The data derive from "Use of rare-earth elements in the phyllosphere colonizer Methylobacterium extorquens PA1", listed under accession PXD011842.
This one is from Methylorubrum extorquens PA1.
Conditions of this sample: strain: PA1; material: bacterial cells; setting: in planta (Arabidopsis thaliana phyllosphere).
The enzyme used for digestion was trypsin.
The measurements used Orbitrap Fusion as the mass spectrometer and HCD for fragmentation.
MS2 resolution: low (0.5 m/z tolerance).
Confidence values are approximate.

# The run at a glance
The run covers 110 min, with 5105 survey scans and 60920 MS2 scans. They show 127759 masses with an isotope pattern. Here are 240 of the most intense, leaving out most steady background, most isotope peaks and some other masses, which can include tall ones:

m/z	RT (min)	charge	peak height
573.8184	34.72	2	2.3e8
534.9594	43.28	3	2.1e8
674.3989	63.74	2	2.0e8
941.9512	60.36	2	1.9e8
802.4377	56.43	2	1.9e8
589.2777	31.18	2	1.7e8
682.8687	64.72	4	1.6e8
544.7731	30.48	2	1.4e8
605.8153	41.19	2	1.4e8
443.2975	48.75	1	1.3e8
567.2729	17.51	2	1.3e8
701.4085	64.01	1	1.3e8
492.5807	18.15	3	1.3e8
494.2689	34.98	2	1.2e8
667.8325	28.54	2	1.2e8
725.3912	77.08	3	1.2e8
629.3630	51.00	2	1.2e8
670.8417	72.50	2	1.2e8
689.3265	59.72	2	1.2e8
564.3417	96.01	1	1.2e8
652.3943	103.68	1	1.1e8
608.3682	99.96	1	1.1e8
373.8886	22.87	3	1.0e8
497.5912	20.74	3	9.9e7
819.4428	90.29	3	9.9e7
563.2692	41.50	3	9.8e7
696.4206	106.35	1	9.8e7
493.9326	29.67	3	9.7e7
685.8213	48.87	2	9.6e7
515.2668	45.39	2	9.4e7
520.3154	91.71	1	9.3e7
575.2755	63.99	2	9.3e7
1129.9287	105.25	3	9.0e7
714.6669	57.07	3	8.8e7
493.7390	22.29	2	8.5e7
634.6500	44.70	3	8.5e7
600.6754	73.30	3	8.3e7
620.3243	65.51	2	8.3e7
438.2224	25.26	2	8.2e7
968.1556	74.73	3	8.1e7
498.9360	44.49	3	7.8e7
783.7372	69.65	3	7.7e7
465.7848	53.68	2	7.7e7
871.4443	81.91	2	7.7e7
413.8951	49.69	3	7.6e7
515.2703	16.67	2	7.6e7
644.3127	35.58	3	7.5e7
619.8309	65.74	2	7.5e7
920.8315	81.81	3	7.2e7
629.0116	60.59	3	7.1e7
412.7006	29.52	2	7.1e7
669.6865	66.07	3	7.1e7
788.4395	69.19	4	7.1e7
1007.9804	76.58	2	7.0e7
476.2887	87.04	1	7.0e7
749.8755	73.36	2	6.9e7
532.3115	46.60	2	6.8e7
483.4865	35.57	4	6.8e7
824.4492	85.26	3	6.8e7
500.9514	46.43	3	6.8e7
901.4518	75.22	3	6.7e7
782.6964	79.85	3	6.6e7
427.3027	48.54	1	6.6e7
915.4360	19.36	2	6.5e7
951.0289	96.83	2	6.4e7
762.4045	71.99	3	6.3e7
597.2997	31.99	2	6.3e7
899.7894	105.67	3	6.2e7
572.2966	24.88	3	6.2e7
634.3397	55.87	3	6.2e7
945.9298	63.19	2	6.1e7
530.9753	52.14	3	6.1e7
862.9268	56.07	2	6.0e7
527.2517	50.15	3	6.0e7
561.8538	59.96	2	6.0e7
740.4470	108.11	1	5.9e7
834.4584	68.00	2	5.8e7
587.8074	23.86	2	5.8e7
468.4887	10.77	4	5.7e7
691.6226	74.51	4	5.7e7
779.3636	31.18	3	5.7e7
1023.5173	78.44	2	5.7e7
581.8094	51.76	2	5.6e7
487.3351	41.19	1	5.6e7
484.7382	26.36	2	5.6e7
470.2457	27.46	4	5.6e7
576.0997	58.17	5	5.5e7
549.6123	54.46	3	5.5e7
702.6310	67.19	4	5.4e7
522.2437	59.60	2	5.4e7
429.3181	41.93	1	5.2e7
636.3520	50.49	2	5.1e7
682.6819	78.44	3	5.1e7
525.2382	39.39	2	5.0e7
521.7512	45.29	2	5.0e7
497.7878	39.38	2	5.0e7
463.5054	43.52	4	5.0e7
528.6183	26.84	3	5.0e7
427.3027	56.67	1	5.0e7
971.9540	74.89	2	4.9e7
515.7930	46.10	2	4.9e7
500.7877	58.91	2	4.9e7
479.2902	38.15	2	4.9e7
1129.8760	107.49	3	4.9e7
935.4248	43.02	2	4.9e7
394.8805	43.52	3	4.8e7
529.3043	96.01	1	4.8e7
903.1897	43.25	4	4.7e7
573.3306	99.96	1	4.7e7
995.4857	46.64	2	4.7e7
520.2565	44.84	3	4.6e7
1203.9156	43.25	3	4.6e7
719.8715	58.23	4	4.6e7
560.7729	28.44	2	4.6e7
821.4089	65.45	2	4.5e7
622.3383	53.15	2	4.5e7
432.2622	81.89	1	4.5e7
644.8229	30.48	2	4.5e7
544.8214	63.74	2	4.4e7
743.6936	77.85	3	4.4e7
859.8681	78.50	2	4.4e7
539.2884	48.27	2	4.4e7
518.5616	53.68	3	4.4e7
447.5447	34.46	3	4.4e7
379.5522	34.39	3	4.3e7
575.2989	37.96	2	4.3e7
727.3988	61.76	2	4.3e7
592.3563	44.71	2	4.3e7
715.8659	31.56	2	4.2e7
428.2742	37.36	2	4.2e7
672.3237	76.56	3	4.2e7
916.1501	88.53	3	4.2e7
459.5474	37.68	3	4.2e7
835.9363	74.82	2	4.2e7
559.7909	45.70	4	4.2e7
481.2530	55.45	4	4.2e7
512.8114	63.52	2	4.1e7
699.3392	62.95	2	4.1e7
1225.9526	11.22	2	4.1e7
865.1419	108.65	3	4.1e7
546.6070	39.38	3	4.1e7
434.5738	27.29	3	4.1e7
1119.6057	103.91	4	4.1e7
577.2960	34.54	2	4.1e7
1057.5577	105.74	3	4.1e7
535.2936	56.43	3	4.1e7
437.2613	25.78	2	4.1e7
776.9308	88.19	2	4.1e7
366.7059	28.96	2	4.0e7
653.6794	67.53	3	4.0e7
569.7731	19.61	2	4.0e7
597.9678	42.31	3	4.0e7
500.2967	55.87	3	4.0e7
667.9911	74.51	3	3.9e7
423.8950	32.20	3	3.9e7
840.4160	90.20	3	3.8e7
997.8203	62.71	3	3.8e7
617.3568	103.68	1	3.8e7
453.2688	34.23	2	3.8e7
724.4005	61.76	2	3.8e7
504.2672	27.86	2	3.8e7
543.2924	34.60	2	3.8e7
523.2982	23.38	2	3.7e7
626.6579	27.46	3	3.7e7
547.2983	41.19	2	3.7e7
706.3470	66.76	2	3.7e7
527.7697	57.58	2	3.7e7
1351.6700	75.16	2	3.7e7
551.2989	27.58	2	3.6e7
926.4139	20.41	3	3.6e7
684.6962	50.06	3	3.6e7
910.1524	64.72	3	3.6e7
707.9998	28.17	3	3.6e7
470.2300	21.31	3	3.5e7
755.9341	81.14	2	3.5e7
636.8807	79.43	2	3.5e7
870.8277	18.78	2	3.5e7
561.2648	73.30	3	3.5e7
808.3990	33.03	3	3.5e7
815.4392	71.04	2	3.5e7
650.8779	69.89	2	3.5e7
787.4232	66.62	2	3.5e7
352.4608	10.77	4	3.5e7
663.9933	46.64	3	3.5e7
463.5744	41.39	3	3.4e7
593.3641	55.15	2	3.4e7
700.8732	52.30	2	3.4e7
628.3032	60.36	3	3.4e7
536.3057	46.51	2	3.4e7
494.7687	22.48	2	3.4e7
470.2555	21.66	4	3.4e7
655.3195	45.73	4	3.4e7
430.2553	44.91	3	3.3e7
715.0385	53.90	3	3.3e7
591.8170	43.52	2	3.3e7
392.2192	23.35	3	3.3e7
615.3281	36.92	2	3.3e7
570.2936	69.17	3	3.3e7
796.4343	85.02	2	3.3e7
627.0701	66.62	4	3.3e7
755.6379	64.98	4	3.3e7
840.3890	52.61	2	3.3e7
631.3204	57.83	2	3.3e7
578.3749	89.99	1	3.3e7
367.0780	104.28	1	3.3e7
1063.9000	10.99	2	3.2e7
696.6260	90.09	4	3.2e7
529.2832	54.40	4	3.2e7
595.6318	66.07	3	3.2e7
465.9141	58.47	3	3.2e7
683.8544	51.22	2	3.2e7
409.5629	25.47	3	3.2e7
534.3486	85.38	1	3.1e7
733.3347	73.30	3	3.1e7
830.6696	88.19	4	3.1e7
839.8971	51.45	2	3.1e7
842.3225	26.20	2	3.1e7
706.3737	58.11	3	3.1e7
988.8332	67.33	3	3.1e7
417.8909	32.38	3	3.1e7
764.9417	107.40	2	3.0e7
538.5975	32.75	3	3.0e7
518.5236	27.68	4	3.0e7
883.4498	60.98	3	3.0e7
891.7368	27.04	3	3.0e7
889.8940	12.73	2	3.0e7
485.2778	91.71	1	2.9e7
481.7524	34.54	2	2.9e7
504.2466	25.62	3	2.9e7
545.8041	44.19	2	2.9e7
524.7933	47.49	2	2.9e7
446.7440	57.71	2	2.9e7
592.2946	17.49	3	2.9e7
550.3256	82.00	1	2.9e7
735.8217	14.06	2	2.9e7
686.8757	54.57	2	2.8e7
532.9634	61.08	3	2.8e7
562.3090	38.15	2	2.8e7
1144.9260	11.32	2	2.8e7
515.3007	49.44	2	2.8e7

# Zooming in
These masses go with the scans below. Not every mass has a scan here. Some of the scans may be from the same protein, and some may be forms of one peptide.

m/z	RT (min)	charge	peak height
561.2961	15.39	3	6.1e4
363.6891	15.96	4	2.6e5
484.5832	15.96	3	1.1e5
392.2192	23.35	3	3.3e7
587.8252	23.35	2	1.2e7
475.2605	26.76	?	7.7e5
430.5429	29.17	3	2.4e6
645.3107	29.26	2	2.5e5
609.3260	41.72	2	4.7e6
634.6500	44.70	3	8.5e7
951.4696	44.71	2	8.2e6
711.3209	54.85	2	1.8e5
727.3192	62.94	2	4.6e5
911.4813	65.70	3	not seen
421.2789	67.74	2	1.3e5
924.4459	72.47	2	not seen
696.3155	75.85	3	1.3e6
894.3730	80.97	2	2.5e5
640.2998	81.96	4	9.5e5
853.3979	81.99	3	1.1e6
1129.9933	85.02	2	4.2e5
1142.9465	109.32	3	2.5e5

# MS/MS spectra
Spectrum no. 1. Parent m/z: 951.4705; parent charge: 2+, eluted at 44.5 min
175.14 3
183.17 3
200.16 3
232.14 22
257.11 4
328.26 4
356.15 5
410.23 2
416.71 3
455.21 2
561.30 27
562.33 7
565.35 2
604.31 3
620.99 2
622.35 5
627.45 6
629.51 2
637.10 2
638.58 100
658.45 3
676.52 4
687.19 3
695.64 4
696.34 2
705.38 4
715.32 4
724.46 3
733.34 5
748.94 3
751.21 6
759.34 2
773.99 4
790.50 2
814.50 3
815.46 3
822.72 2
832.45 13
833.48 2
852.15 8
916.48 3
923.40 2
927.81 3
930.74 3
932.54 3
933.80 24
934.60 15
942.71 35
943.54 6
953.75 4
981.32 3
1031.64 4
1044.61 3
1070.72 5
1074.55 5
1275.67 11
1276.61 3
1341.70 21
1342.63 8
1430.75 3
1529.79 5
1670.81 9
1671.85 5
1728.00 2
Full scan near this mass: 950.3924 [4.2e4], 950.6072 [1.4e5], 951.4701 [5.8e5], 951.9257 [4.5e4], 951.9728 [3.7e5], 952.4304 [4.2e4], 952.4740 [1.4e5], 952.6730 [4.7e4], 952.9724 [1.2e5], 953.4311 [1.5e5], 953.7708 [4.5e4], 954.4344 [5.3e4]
What each peak is: 175.14 y1 +R; 232.14 y2 +G; 561.30 y5 +SLE; 832.45 y7 +RD; 1275.67 y12; 638.58 y12++; 724.46 y14++ +GD; 773.99 y15++ +V; 852.15 y17++ +GV; 200.16 b2 +AQ; 257.11 b3 +G; 356.15 b4 +V; 455.21 b5 +V; 627.45 b7 +GD; 1341.70 b14; 1670.81 b17 +SLE; 1074.55 y10-NH3; 1430.75 y14-NH3; 1529.79 y15-NH3; 183.17 b2-NH3; 328.26 a4; 942.71 precursor-H2O++; 562.33 y5 13C; 833.48 y7 13C; 1276.61 y12 13C; 1342.63 b14 13C; 1671.85 b17 13C
Plausible peptides:
* AQGVVGDALGSDRDSLEGR	near certain
Source protein: CsbD-like domain-containing protein (BK022_13120, A0A1S1P3S1, Methylorubrum extorquens)

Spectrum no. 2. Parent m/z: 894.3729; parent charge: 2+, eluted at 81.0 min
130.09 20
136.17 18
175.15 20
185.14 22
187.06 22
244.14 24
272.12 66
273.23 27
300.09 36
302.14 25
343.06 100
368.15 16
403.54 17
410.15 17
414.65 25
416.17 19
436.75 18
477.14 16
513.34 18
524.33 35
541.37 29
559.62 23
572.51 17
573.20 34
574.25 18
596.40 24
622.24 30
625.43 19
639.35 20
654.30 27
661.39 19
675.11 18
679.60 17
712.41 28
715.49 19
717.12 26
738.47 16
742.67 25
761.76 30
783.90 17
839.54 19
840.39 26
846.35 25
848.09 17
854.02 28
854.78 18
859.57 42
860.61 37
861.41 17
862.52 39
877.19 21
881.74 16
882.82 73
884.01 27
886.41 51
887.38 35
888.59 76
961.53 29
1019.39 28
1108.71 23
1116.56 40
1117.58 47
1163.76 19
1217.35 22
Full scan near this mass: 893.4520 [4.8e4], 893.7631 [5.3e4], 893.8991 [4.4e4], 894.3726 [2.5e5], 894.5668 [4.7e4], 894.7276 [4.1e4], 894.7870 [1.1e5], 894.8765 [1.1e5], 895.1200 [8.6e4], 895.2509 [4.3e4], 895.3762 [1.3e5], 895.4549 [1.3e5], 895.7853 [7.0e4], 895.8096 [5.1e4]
What each peak is: 175.15 y1 +R; 524.33 y4 +AYD; 639.35 y5 +D; 839.54 y7 +AE; 1116.56 y10 +GGY; 272.12 b2 +[+43.0058]-DI; 343.06 b3 +A; 573.20 b5 +DD; 622.24 y5-NH3; 654.30 b6-H2O; 244.14 a2; 136.17 imm. Y
Plausible peptides:
* [+43.0058]-DIADDVGGYAEDAYDR	likely
Source protein: CsbD-like domain-containing protein (BK022_13120, A0A1S1P3S1, Methylorubrum extorquens), if the peptide is right

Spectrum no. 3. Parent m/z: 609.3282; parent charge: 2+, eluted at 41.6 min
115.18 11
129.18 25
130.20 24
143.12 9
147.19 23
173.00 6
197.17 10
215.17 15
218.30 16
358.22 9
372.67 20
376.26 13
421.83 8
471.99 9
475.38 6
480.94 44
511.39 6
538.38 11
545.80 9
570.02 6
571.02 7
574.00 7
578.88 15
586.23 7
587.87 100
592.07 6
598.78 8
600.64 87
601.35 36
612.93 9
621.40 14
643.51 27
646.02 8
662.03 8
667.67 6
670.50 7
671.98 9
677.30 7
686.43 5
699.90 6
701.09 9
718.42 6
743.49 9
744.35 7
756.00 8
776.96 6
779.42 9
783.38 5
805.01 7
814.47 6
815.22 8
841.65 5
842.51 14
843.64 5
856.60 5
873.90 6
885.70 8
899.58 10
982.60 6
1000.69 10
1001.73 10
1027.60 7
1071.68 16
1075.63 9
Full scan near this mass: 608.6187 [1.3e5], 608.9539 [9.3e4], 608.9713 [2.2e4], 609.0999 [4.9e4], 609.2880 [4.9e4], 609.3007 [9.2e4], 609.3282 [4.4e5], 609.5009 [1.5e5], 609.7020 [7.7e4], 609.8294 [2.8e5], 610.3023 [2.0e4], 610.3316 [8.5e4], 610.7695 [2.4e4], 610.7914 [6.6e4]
What each peak is: 147.19 y1 +K; 218.30 y2 +A; 376.26 y4 +GT; 475.38 y5 +V; 480.94 y9++; 1075.63 y10 +D; 538.38 y10++; 143.12 b1 +[+43.0058]-V; 743.49 b6; 842.51 b7 +V; 899.58 b8 +G; 1000.69 b9 +T; 1071.68 b10 +A; 129.18 y1-H2O; 358.22 y4-H2O; 841.65 y8-H2O; 471.99 y9-H2O++; 982.60 b9-H2O; 115.18 a1; 814.47 a7; 600.64 precursor-H2O++; 843.64 b7 13C
Plausible peptides:
* [+43.0058]-VDTDRIVGTAK	likely
Source protein: CsbD-like domain-containing protein (BK022_13120, A0A1S1P3S1, Methylorubrum extorquens), if the peptide is right

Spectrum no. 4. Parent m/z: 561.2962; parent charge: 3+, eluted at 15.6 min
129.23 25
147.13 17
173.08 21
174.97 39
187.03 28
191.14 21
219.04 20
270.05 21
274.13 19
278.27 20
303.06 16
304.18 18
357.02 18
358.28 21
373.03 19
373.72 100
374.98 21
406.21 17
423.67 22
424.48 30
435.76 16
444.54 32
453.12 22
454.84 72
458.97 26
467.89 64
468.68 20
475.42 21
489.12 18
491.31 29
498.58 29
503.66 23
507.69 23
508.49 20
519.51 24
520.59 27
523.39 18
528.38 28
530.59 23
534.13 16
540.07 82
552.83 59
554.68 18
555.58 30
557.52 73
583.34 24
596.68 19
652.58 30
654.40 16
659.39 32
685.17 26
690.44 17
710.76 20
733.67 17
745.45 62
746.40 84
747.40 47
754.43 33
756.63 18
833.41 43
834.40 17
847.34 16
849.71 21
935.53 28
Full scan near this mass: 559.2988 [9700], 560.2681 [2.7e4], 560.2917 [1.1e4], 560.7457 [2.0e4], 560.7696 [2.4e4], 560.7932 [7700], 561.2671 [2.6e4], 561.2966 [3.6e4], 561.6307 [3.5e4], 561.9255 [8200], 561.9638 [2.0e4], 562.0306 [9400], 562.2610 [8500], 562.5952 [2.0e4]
What each peak is: 174.97 y1 +R; 304.18 y2 +E; 583.34 b5; 454.84 b8++ +PID; 554.68 b10++ +QA; 654.40 b12++ +EA; 754.43 b14++ +AE; 745.45 b14-H2O++; 555.58 precursor-H2O+++
Plausible peptides:
* VRGNRPIDQAEAAER	likely
Source protein: Putative oxidoreductase, putative 4Fe-4S ferredoxin domain (TK0001_3268, A0A2N9ARR8, Methylorubrum extorquens), if the peptide is right

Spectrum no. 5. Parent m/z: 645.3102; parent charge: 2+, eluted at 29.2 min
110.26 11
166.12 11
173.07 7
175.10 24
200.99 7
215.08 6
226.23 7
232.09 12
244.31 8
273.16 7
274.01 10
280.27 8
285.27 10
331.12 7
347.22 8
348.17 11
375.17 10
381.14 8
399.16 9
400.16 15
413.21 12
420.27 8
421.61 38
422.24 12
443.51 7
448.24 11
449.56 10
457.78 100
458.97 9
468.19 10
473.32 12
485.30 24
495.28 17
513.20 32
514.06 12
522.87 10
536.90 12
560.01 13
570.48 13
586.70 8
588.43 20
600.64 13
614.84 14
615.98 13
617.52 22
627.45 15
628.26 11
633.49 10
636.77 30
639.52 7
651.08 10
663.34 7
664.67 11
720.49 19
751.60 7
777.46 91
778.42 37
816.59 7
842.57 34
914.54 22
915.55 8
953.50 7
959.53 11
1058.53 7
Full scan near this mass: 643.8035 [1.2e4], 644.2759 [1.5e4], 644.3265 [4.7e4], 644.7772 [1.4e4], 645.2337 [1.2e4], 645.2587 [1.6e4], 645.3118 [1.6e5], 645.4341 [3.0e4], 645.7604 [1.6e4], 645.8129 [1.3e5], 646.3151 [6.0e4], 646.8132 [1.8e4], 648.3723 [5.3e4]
What each peak is: 175.10 y1 +R; 232.09 y2 +G; 331.12 y3 +V; 663.34 y6 +GFQ; 720.49 y7 +G; 777.46 y8 +G; 914.54 y9 +H; 457.78 y9++; 560.01 y11++ +GF; 513.20 b6; 570.48 b7 +G; 627.45 b8 +G; 959.53 b11 +GFQ; 1058.53 b12 +V; 215.08 y2-NH3; 495.28 b6-H2O; 200.99 a4; 348.17 a5; 485.30 a6; 588.43 y5-H2O or y12++; 110.26 imm. H; 514.06 b6 13C; 778.42 y8 13C; 915.55 y9 13C
Plausible peptides:
* GGGGFHGGGFQVGR	near certain
Source protein: Uncharacterized protein (TK0001_5518, A0A2N9AXP3, Methylorubrum extorquens)

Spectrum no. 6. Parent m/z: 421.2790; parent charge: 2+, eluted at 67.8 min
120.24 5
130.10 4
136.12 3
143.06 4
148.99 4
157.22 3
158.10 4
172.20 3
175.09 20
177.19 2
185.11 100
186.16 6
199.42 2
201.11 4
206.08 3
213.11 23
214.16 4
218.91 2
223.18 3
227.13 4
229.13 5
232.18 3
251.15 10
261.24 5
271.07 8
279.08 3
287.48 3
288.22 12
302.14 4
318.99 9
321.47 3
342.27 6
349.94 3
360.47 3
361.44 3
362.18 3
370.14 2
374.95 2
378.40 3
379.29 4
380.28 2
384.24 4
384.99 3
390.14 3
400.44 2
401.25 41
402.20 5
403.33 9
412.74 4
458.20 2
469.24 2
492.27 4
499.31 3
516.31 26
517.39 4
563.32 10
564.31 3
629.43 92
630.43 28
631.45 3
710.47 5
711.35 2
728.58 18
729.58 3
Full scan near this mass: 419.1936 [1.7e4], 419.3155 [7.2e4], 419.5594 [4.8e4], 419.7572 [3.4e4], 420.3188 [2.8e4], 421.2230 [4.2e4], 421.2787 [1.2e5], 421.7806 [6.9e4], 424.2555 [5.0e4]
What each peak is: 175.09 y1 +R; 288.22 y2 +L; 401.25 y3 +I; 516.31 y4 +D; 629.43 y5 +L; 728.58 y6 +V; 213.11 b2 +IV; 158.10 y1-NH3; 384.24 y3-NH3; 499.31 y4-NH3; 710.47 y6-H2O; 185.11 a2; 402.20 y3 13C; 517.39 y4 13C; 630.43 y5 13C; 729.58 y6 13C
Plausible peptides:
* IVLDILR	near certain
Source protein: Putative oxidoreductase, putative 4Fe-4S ferredoxin domain (TK0001_3268, A0A2N9ARR8, Methylorubrum extorquens)

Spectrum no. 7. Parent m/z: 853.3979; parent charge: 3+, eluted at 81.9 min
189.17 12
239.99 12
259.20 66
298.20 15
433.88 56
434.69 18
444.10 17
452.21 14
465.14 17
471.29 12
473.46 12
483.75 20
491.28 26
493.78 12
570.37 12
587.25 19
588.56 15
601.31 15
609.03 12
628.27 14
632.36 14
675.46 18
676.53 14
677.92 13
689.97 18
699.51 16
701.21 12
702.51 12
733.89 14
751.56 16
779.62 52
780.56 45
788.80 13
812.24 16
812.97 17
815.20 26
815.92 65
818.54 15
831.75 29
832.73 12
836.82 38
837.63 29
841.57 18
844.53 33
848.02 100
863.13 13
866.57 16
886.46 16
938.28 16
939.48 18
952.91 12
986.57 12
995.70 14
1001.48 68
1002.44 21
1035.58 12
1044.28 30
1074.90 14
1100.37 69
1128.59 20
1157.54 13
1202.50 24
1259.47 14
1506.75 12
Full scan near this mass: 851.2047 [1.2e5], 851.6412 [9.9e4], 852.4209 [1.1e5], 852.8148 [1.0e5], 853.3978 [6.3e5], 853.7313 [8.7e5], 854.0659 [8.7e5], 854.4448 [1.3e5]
What each peak is: 259.20 y4++; 632.36 y5 +D; 866.57 y7 +AY; 433.88 y7++; 491.28 y8++ +D; 701.21 y12++; 779.62 y14++ +VG; 836.82 y15++ +D; 986.57 y18++ +IAD; 1044.28 y19++ +D; 815.20 y22+++ +TVR; 587.25 b5; 886.46 b8 +IAD; 1001.48 b9 +D; 1100.37 b10 +V; 1157.54 b11 +G; 298.20 b3-H2O; 189.17 a2; 570.37 b11-H2O++ or b5-NH3; 1002.44 b9 13C
Plausible peptides:
* DTVRDIADDVGGYAEDAYDRVSR	very likely
Source protein: CsbD-like domain-containing protein (BK022_13120, A0A1S1P3S1, Methylorubrum extorquens)

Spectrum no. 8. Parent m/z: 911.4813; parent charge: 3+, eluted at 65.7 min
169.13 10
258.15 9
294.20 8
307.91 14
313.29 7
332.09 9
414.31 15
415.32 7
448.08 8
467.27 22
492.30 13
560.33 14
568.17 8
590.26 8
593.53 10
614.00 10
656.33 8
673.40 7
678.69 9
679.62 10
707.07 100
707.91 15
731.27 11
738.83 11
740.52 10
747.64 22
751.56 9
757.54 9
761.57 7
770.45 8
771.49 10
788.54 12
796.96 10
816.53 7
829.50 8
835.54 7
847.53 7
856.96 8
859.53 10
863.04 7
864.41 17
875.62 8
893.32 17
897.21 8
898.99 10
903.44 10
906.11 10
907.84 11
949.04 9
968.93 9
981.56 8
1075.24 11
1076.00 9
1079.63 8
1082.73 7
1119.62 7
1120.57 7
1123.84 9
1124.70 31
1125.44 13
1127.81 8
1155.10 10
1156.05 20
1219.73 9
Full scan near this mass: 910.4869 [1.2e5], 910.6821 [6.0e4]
What each peak is: 731.27 y8; 788.54 y9 +G; 859.53 y10 +A; 1119.62 y12 +PY; 560.33 y12++; 707.07 y15++ +PPV; 679.62 b8; 757.54 b17++; 656.33 y7-H2O; 770.45 y9-H2O; 467.27 b6-H2O
Plausible peptides:
* ATAAGLPPPTGTVGQPPVPYAGGQVGSGAR with an M+1 precursor	toss-up
Source protein: TonB-dependent receptor (BK022_09520, A0A1S1P6B5, Methylorubrum extorquens), if the peptide is right

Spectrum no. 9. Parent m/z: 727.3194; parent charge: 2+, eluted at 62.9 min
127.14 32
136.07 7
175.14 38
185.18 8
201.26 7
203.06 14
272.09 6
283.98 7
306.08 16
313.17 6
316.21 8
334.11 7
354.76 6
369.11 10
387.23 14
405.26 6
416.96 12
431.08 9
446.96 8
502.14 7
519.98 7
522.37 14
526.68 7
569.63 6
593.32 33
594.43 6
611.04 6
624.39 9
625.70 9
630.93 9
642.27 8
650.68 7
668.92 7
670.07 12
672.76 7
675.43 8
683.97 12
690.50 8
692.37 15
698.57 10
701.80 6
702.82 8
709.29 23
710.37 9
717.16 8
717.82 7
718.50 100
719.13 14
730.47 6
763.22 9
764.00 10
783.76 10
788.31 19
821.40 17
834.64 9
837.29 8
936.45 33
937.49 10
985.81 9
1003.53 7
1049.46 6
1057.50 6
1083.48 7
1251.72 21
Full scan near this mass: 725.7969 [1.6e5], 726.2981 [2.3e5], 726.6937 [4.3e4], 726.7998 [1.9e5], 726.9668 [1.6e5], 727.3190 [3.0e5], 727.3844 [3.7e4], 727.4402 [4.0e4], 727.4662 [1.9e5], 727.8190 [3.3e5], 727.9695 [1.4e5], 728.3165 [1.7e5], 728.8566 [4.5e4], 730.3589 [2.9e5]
What each peak is: 306.08 y2 +MR; 522.37 y4 +SE; 593.32 y5 +A; 692.37 y6 +V; 821.40 y7 +E; 936.45 y8 +D; 1049.46 y9 +L; 1251.72 y11 +SD; 203.06 b2 +AM; 405.26 b4 +SD; 675.43 y6-NH3; 185.18 b2-H2O; 272.09 b3-H2O; 387.23 b4-H2O; 175.14 y1 or a2; 718.50 precursor-H2O++; 594.43 y5 13C; 937.49 y8 13C
Plausible peptides:
* AMSDLDEVASEMR	near certain
Source protein: ATP phosphoribosyltransferase (hisG, A0A1P8QWN9, Methylorubrum extorquens)

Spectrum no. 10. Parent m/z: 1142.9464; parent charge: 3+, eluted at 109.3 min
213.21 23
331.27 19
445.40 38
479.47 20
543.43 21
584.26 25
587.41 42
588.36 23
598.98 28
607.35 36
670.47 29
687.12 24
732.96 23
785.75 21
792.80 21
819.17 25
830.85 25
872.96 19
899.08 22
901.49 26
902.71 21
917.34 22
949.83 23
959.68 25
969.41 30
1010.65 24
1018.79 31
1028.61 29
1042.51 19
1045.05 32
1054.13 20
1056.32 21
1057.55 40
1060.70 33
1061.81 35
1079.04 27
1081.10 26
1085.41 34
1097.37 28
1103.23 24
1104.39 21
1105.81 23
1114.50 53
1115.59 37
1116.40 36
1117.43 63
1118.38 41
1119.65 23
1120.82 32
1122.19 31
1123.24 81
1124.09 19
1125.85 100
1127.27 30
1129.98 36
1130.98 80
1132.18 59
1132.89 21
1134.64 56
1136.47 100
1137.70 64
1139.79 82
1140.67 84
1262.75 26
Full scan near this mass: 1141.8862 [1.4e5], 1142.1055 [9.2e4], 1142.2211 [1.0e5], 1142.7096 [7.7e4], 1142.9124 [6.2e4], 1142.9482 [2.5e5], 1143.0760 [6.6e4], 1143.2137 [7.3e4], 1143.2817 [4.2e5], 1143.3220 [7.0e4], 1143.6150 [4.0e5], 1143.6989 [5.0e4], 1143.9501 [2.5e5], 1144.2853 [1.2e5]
What each peak is: 331.27 y3 +ALK; 445.40 y4 +N; 587.41 y6 +AA; 959.68 y10; 1060.70 y11 +T; 1262.75 y13 +TT; 213.21 b2 +IV; 670.47 b7; 479.47 b10++ +TEG; 1028.61 b11 +A; 1125.85 b12 +P; 969.41 b21++; 1010.65 b11-H2O
Plausible peptides:
* IVESLGATEGAPAAGSAEIIVDITTTGTTLAANALK	very likely
Source protein: ATP phosphoribosyltransferase (hisG, A0A1P8QWN9, Methylorubrum extorquens)

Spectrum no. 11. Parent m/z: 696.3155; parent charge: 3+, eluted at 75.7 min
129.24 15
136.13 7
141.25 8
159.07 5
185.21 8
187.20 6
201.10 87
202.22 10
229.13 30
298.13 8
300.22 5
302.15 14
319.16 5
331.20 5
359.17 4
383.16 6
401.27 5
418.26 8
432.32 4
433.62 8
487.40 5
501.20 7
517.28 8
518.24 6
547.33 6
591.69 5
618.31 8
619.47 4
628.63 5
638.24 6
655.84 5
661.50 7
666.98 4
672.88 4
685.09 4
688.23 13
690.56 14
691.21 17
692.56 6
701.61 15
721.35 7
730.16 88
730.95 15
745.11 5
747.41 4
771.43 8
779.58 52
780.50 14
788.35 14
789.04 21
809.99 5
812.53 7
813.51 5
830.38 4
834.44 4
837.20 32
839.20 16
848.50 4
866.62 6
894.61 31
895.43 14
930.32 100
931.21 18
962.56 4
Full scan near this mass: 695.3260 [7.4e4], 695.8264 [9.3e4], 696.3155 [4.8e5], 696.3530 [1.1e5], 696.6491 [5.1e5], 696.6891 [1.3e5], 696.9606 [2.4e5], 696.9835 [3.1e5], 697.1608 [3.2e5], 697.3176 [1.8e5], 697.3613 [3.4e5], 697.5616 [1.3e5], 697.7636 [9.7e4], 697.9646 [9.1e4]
Against scan 7, the neutral mass is about 471.25 Da lighter. The peaks in common include scan 7's y7, y12++, y14++ and y15++.
What each peak is: 517.28 y4; 866.62 y7 +AYD; 672.88 y11++; 701.61 y12++ +G; 730.16 y13++ +G; 779.58 y14++ +V; 837.20 y15++ +D; 894.61 y16++ +D; 930.32 y17++ +A; 229.13 b2 +DI; 300.22 b3 +A; 848.50 y7-H2O; 201.10 a2; 690.56 precursor-H2O+++; 136.13 imm. Y
Plausible peptides:
* DIADDVGGYAEDAYDRVSR	near certain
Source protein: CsbD-like domain-containing protein (BK022_13120, A0A1S1P3S1, Methylorubrum extorquens)

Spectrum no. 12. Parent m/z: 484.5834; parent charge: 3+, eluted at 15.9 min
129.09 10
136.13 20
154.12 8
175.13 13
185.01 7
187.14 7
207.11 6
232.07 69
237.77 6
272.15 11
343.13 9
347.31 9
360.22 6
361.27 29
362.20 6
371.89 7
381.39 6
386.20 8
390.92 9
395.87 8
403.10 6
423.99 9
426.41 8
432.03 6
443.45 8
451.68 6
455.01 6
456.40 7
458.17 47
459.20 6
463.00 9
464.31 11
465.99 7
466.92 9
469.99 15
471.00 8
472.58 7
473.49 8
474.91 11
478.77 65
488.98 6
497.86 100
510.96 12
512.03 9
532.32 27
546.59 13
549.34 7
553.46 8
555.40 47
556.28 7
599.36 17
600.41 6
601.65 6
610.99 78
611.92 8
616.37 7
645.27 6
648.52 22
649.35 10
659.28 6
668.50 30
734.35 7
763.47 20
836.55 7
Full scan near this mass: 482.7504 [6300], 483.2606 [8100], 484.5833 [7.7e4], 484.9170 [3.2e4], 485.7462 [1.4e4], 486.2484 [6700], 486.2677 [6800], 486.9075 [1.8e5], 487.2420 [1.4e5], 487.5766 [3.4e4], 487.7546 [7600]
What each peak is: 175.13 y1 +R; 232.07 y2 +G; 347.31 y3 +D; 616.37 y5 +LR; 497.86 y9++; 555.40 y10++ +N[+0.9840]; 187.14 b2 +VS; 343.13 b3 +R; 458.17 b4 +N[+0.9840]; 836.55 b8; 553.46 b10++ +LR; 610.99 b11++ +D; 599.36 y5-NH3; 478.77 precursor-H2O+++; 136.13 imm. Y; 459.20 b4 13C; 600.41 y5-NH3 13C
Plausible peptides:
* VSRN[+0.9840]GGTYLRDGR	very likely
Source protein: CsbD-like domain-containing protein (BK022_13120, A0A1S1P3S1, Methylorubrum extorquens)

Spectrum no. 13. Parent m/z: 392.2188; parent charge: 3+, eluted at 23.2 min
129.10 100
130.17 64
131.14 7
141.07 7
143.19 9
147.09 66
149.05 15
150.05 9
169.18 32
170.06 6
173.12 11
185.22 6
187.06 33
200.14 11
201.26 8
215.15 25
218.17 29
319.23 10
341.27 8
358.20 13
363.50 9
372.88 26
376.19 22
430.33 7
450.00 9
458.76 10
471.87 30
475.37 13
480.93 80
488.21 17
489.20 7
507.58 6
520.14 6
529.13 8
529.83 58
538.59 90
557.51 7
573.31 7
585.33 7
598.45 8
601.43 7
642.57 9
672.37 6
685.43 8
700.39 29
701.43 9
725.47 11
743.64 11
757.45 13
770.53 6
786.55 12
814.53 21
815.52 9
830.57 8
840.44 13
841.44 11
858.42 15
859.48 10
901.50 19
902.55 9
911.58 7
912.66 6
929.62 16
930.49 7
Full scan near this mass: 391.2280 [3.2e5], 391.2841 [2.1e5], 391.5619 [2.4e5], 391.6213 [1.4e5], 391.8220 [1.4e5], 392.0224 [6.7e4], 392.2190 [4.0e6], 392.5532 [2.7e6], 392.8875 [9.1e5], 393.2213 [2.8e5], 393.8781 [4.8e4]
What each peak is: 147.09 y1 +K; 218.17 y2 +A; 319.23 y3 +T; 376.19 y4 +G; 475.37 y5 +V; 372.88 y7++ +RI; 430.33 y8++ +D; 480.93 y9++ +T; 538.59 y10++ +D; 215.15 b2 +VD; 700.39 b6; 129.10 y1-H2O; 200.14 y2-H2O; 358.20 y4-H2O; 471.87 y9-H2O++; 187.06 a2; 701.43 b6 13C
Plausible peptides:
* VDTDRIVGTAK	near certain
Source protein: CsbD-like domain-containing protein (BK022_13120, A0A1S1P3S1, Methylorubrum extorquens)

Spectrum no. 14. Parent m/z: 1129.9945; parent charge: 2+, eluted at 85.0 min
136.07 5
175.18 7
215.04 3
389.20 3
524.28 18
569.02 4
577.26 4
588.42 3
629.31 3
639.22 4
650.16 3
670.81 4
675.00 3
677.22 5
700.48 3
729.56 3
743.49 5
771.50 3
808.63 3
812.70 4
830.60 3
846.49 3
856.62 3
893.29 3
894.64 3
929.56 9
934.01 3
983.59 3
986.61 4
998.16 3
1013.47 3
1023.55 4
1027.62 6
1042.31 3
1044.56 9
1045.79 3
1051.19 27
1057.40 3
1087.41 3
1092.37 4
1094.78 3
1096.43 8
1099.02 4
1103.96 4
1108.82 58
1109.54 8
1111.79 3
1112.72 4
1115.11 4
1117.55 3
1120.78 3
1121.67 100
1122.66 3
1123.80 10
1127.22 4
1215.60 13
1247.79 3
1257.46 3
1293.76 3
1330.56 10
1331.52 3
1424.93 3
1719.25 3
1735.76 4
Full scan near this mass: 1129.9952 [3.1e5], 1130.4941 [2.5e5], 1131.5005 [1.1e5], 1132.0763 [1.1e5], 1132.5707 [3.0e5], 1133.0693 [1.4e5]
What each peak is: 175.18 y1 +R; 524.28 y4 +AYD; 639.22 y5 +D; 1215.60 y11; 1330.56 y12 +D; 1051.19 y19++; 743.49 b6; 929.56 b8 +AD; 1044.56 b9 +D; 1735.76 b16; 1027.62 b9-NH3; 136.07 imm. Y; 1331.52 y12 13C
Plausible peptides:
* [+43.0058]-DTVRDIADDVGGYAEDAYDR	long shot
Source protein: CsbD-like domain-containing protein (BK022_13120, A0A1S1P3S1, Methylorubrum extorquens), if the peptide is right

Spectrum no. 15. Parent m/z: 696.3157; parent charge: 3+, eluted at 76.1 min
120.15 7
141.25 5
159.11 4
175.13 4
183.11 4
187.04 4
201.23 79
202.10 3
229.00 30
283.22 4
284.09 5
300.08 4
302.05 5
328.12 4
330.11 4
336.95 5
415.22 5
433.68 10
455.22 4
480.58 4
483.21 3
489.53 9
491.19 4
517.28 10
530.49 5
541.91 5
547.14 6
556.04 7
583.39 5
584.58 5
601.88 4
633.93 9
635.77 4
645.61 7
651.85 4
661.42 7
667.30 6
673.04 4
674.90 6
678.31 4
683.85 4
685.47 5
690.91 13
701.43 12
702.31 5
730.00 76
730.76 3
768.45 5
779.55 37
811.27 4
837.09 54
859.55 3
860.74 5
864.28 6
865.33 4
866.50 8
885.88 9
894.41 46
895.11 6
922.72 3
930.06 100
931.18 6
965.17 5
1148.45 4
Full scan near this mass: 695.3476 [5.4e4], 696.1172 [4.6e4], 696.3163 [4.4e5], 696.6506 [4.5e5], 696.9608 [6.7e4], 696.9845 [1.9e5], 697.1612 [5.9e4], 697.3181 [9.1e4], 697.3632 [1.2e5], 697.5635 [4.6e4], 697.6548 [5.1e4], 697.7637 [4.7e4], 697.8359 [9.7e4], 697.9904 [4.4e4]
The same precursor as scan 11 and at about the same time. The peaks in common include scan 11's y7, y11++, y12++, y13++, y14++, y15++, y16++ and y17++.
What each peak is: 175.13 y1 +R; 517.28 y4 +RVS; 866.50 y7 +AYD; 433.68 y7++; 673.04 y11++; 701.43 y12++ +G; 730.00 y13++ +G; 779.55 y14++ +V; 837.09 y15++ +D; 894.41 y16++ +D; 930.06 y17++ +A; 229.00 b2 +DI; 300.08 b3 +A; 415.22 b4 +D; 489.53 b10++; 201.23 a2; 885.88 y16-NH3++ or y16-H2O++
Plausible peptides:
* DIADDVGGYAEDAYDRVSR	near certain
Source protein: CsbD-like domain-containing protein (BK022_13120, A0A1S1P3S1, Methylorubrum extorquens)

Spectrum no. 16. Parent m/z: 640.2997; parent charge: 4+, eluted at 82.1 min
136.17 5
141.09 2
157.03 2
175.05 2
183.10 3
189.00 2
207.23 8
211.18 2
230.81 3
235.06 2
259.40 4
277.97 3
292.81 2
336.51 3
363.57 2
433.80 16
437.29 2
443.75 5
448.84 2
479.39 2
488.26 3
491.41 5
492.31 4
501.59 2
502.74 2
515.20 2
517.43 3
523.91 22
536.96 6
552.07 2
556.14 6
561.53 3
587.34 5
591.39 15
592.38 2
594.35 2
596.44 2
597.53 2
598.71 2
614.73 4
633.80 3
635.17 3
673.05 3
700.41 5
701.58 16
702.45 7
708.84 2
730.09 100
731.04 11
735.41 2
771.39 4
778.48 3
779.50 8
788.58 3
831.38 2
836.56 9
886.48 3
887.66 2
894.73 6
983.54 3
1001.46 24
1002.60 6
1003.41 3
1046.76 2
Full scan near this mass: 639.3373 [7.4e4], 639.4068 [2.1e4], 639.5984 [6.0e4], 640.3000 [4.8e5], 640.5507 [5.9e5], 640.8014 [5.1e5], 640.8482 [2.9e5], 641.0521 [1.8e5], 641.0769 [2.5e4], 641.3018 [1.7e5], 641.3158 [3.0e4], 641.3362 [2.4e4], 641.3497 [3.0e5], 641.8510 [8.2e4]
Same neutral mass as scan 7, at another charge and at about the same time. Shared peaks include scan 7's b5, b8, b9, y7++, y12++, y14++ and y15++.
What each peak is: 517.43 y4; 433.80 y7++ +AYD; 591.39 y10++ +AED; 673.05 y11++ +Y; 701.58 y12++ +G; 730.09 y13++ +G; 779.50 y14++ +V; 836.56 y15++ +D; 587.34 b5; 700.41 b6 +I; 771.39 b7 +A; 886.48 b8 +D; 1001.46 b9 +D; 983.54 b9-H2O; 136.17 imm. Y; 887.66 b8 13C; 1002.60 b9 13C
Plausible peptides:
* DTVRDIADDVGGYAEDAYDRVSR	near certain
Source protein: CsbD-like domain-containing protein (BK022_13120, A0A1S1P3S1, Methylorubrum extorquens)

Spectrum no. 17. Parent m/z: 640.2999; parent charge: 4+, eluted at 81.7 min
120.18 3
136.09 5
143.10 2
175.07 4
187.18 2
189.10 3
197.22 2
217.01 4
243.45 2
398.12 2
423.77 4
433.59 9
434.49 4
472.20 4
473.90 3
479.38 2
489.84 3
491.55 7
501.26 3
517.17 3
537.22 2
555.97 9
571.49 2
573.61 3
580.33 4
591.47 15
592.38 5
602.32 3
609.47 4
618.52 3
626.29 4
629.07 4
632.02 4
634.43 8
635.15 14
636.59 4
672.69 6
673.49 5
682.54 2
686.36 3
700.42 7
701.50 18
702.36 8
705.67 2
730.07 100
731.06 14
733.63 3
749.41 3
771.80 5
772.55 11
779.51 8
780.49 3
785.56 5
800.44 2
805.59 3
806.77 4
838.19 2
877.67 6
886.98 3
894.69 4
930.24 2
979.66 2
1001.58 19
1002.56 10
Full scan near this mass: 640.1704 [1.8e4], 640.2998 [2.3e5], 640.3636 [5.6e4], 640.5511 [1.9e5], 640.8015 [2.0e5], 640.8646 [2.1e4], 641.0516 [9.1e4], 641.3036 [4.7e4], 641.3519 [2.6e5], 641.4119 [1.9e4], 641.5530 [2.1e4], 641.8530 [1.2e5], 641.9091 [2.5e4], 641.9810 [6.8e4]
Same precursor as scan 16 and at about the same time. The peaks in common include that scan's b6, b9, y10++, y12++, y13++ and y14++.
What each peak is: 175.07 y1 +R; 555.97 y9++; 591.47 y10++ +A; 701.50 y12++ +GY; 730.07 y13++ +G; 779.51 y14++ +V; 894.69 y16++ +DD; 930.24 y17++ +A; 472.20 b4; 700.42 b6 +DI; 1001.58 b9 +ADD; 189.10 a2; 136.09 imm. Y; 1002.56 b9 13C
Plausible peptides:
* DTVRDIADDVGGYAEDAYDRVSR	near certain
Source protein: CsbD-like domain-containing protein (BK022_13120, A0A1S1P3S1, Methylorubrum extorquens)

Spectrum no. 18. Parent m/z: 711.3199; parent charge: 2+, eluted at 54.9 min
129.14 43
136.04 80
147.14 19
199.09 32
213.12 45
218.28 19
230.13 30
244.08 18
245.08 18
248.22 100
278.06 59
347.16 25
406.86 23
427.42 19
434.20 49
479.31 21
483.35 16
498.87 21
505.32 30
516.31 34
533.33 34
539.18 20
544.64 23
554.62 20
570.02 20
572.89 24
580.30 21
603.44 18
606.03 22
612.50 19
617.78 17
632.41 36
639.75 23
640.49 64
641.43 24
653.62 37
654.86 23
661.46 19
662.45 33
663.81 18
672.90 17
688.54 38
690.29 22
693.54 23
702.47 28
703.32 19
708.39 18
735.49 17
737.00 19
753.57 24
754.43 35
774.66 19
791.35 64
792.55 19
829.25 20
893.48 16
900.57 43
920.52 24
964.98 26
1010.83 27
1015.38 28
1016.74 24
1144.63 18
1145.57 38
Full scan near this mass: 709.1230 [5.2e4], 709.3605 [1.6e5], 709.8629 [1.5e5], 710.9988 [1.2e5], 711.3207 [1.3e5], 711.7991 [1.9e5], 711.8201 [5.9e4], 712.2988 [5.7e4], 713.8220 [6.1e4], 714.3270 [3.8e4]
What each peak is: 539.18 y4; 640.49 y5 +T; 753.57 y6 +L; 900.57 y7 +F; 1015.38 y8 +D; 1144.63 y9 +E; 572.89 y9++; 278.06 b2 +YN; 434.20 y3-H2O; 735.49 y6-H2O; 505.32 b4-NH3; 702.47 precursor-H2O++; 641.43 y5 13C
Plausible peptides:
* YNEDFLTSNYR	near certain
Source protein: TonB-dependent receptor (BK022_09520, A0A1S1P6B5, Methylorubrum extorquens)

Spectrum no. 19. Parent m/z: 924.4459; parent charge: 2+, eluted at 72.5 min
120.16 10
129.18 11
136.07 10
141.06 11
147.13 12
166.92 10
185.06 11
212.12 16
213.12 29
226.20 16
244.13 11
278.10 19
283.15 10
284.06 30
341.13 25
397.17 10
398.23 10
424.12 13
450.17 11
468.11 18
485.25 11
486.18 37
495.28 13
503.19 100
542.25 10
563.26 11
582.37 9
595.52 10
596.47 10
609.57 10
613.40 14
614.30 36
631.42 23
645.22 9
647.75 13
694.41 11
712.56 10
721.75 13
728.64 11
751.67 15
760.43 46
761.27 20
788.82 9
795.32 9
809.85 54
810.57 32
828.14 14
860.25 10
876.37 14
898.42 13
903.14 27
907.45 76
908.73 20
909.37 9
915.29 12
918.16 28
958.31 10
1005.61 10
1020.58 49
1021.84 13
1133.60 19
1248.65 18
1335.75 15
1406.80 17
What each peak is: 147.13 y1 +K; 278.10 y2 +M; 503.19 y4 +PQ; 631.42 y5 +Q; 760.43 y6 +E; 907.45 y7 +F; 1020.58 y8 +L; 1133.60 y9 +L; 1248.65 y10 +D; 1335.75 y11 +S; 1406.80 y12 +A; 809.85 y14++ +PD; 129.18 y1-H2O; 613.40 y5-H2O; 614.30 y5-NH3; 141.06 b2-H2O; 212.12 b3-H2O; 424.12 b5-H2O; 495.28 b6-H2O; 582.37 b7-H2O; 485.25 a6 or y4-H2O; 120.16 imm. F; 761.27 y6 13C
Plausible peptides:
* GTAPDASDLLFEQPQMK	near certain
Source protein: Uncharacterized protein (KEC54_10290, A0AAX3WKG7, Methylorubrum extorquens)

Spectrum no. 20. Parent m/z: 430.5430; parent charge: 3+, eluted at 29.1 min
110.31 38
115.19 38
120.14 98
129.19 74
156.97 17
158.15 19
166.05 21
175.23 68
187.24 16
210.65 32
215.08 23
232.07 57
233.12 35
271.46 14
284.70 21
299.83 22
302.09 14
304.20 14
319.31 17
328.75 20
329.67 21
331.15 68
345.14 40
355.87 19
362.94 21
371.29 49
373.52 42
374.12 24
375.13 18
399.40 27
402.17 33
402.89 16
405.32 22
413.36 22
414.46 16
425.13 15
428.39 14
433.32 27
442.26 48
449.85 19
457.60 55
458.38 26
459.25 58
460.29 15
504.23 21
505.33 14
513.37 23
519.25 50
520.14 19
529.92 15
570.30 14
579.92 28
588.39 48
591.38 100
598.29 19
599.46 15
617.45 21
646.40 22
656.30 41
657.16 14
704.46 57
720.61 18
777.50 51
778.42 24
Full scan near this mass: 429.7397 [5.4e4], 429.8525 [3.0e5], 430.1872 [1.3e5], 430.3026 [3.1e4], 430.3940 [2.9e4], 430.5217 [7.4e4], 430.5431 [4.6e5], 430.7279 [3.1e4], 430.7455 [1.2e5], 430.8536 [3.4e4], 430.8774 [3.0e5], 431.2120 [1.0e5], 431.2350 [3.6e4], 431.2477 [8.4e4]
The same neutral mass as scan 5, at another charge and at about the same time. Shared peaks include scan 5's b6, b7, y1, y2, y3, y7, y8 and y9++.
What each peak is: 175.23 y1 +R; 232.07 y2 +G; 331.15 y3 +V; 459.25 y4 +Q; 720.61 y7 +GGF; 777.50 y8 +G; 457.60 y9++ +H; 115.19 b2 +GG; 513.37 b6; 570.30 b7 +G; 529.92 b12++; 158.15 y1-NH3; 646.40 y6-NH3; 588.39 y12++ or y5-H2O; 110.31 imm. H; 120.14 imm. F; 460.29 y4 13C; 778.42 y8 13C
Plausible peptides:
* GGGGFHGGGFQVGR	near certain
Source protein: Uncharacterized protein (TK0001_5518, A0A2N9AXP3, Methylorubrum extorquens)

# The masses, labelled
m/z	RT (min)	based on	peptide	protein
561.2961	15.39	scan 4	VRGNRPIDQAEAAER (uncertain)	Putative oxidoreductase, putative 4Fe-4S ferredoxin domain (A0A2N9ARR8), if the peptide is right
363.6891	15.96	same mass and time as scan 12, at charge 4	VSRN[+0.9840]GGTYLRDGR	CsbD-like domain-containing protein (A0A1S1P3S1)
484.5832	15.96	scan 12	VSRN[+0.9840]GGTYLRDGR	CsbD-like domain-containing protein (A0A1S1P3S1)
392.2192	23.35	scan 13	VDTDRIVGTAK	CsbD-like domain-containing protein (A0A1S1P3S1)
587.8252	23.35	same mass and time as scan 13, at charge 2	VDTDRIVGTAK	CsbD-like domain-containing protein (A0A1S1P3S1)
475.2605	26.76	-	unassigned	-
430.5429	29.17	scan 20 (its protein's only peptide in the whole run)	GGGGFHGGGFQVGR	Uncharacterized protein (A0A2N9AXP3) (rests on one peptide)
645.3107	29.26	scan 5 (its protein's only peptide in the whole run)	GGGGFHGGGFQVGR	Uncharacterized protein (A0A2N9AXP3) (rests on one peptide)
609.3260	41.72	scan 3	[+43.0058]-VDTDRIVGTAK (uncertain)	CsbD-like domain-containing protein (A0A1S1P3S1), if the peptide is right
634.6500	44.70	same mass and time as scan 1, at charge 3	AQGVVGDALGSDRDSLEGR	CsbD-like domain-containing protein (A0A1S1P3S1)
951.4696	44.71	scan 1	AQGVVGDALGSDRDSLEGR	CsbD-like domain-containing protein (A0A1S1P3S1)
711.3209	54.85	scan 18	YNEDFLTSNYR	TonB-dependent receptor (A0A1S1P6B5)
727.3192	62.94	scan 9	AMSDLDEVASEMR	hisG
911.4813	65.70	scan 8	ATAAGLPPPTGTVGQPPVPYAGGQVGSGAR with an M+1 precursor (uncertain)	TonB-dependent receptor (A0A1S1P6B5), if the peptide is right
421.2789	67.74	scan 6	IVLDILR	Putative oxidoreductase, putative 4Fe-4S ferredoxin domain (A0A2N9ARR8)
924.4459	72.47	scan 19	GTAPDASDLLFEQPQMK	Uncharacterized protein (A0AAX3WKG7)
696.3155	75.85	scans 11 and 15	DIADDVGGYAEDAYDRVSR	CsbD-like domain-containing protein (A0A1S1P3S1)
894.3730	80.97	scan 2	[+43.0058]-DIADDVGGYAEDAYDR (uncertain)	CsbD-like domain-containing protein (A0A1S1P3S1), if the peptide is right
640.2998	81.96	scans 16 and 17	DTVRDIADDVGGYAEDAYDRVSR	CsbD-like domain-containing protein (A0A1S1P3S1)
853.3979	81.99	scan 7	DTVRDIADDVGGYAEDAYDRVSR	CsbD-like domain-containing protein (A0A1S1P3S1)
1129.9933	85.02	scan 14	[+43.0058]-DTVRDIADDVGGYAEDAYDR (only a guess)	CsbD-like domain-containing protein (A0A1S1P3S1), if the peptide is right
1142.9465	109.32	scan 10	IVESLGATEGAPAAGSAEIIVDITTTGTTLAANALK	hisG

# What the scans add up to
- Scans 1, 7, 11, 12, 13, 15, 16 and 17: 5 peptides of CsbD-like domain-containing protein (BK022_13120, A0A1S1P3S1, Methylorubrum extorquens). These scans cover residues 2-12, 18-36 and 53-85 of its 118 residues. Scans 2, 3 and 14 may belong here too.
- Scans 9 and 10: 2 peptides of ATP phosphoribosyltransferase (hisG, A0A1P8QWN9, Methylorubrum extorquens). These scans cover residues 116-128 and 159-194 of its 325 residues.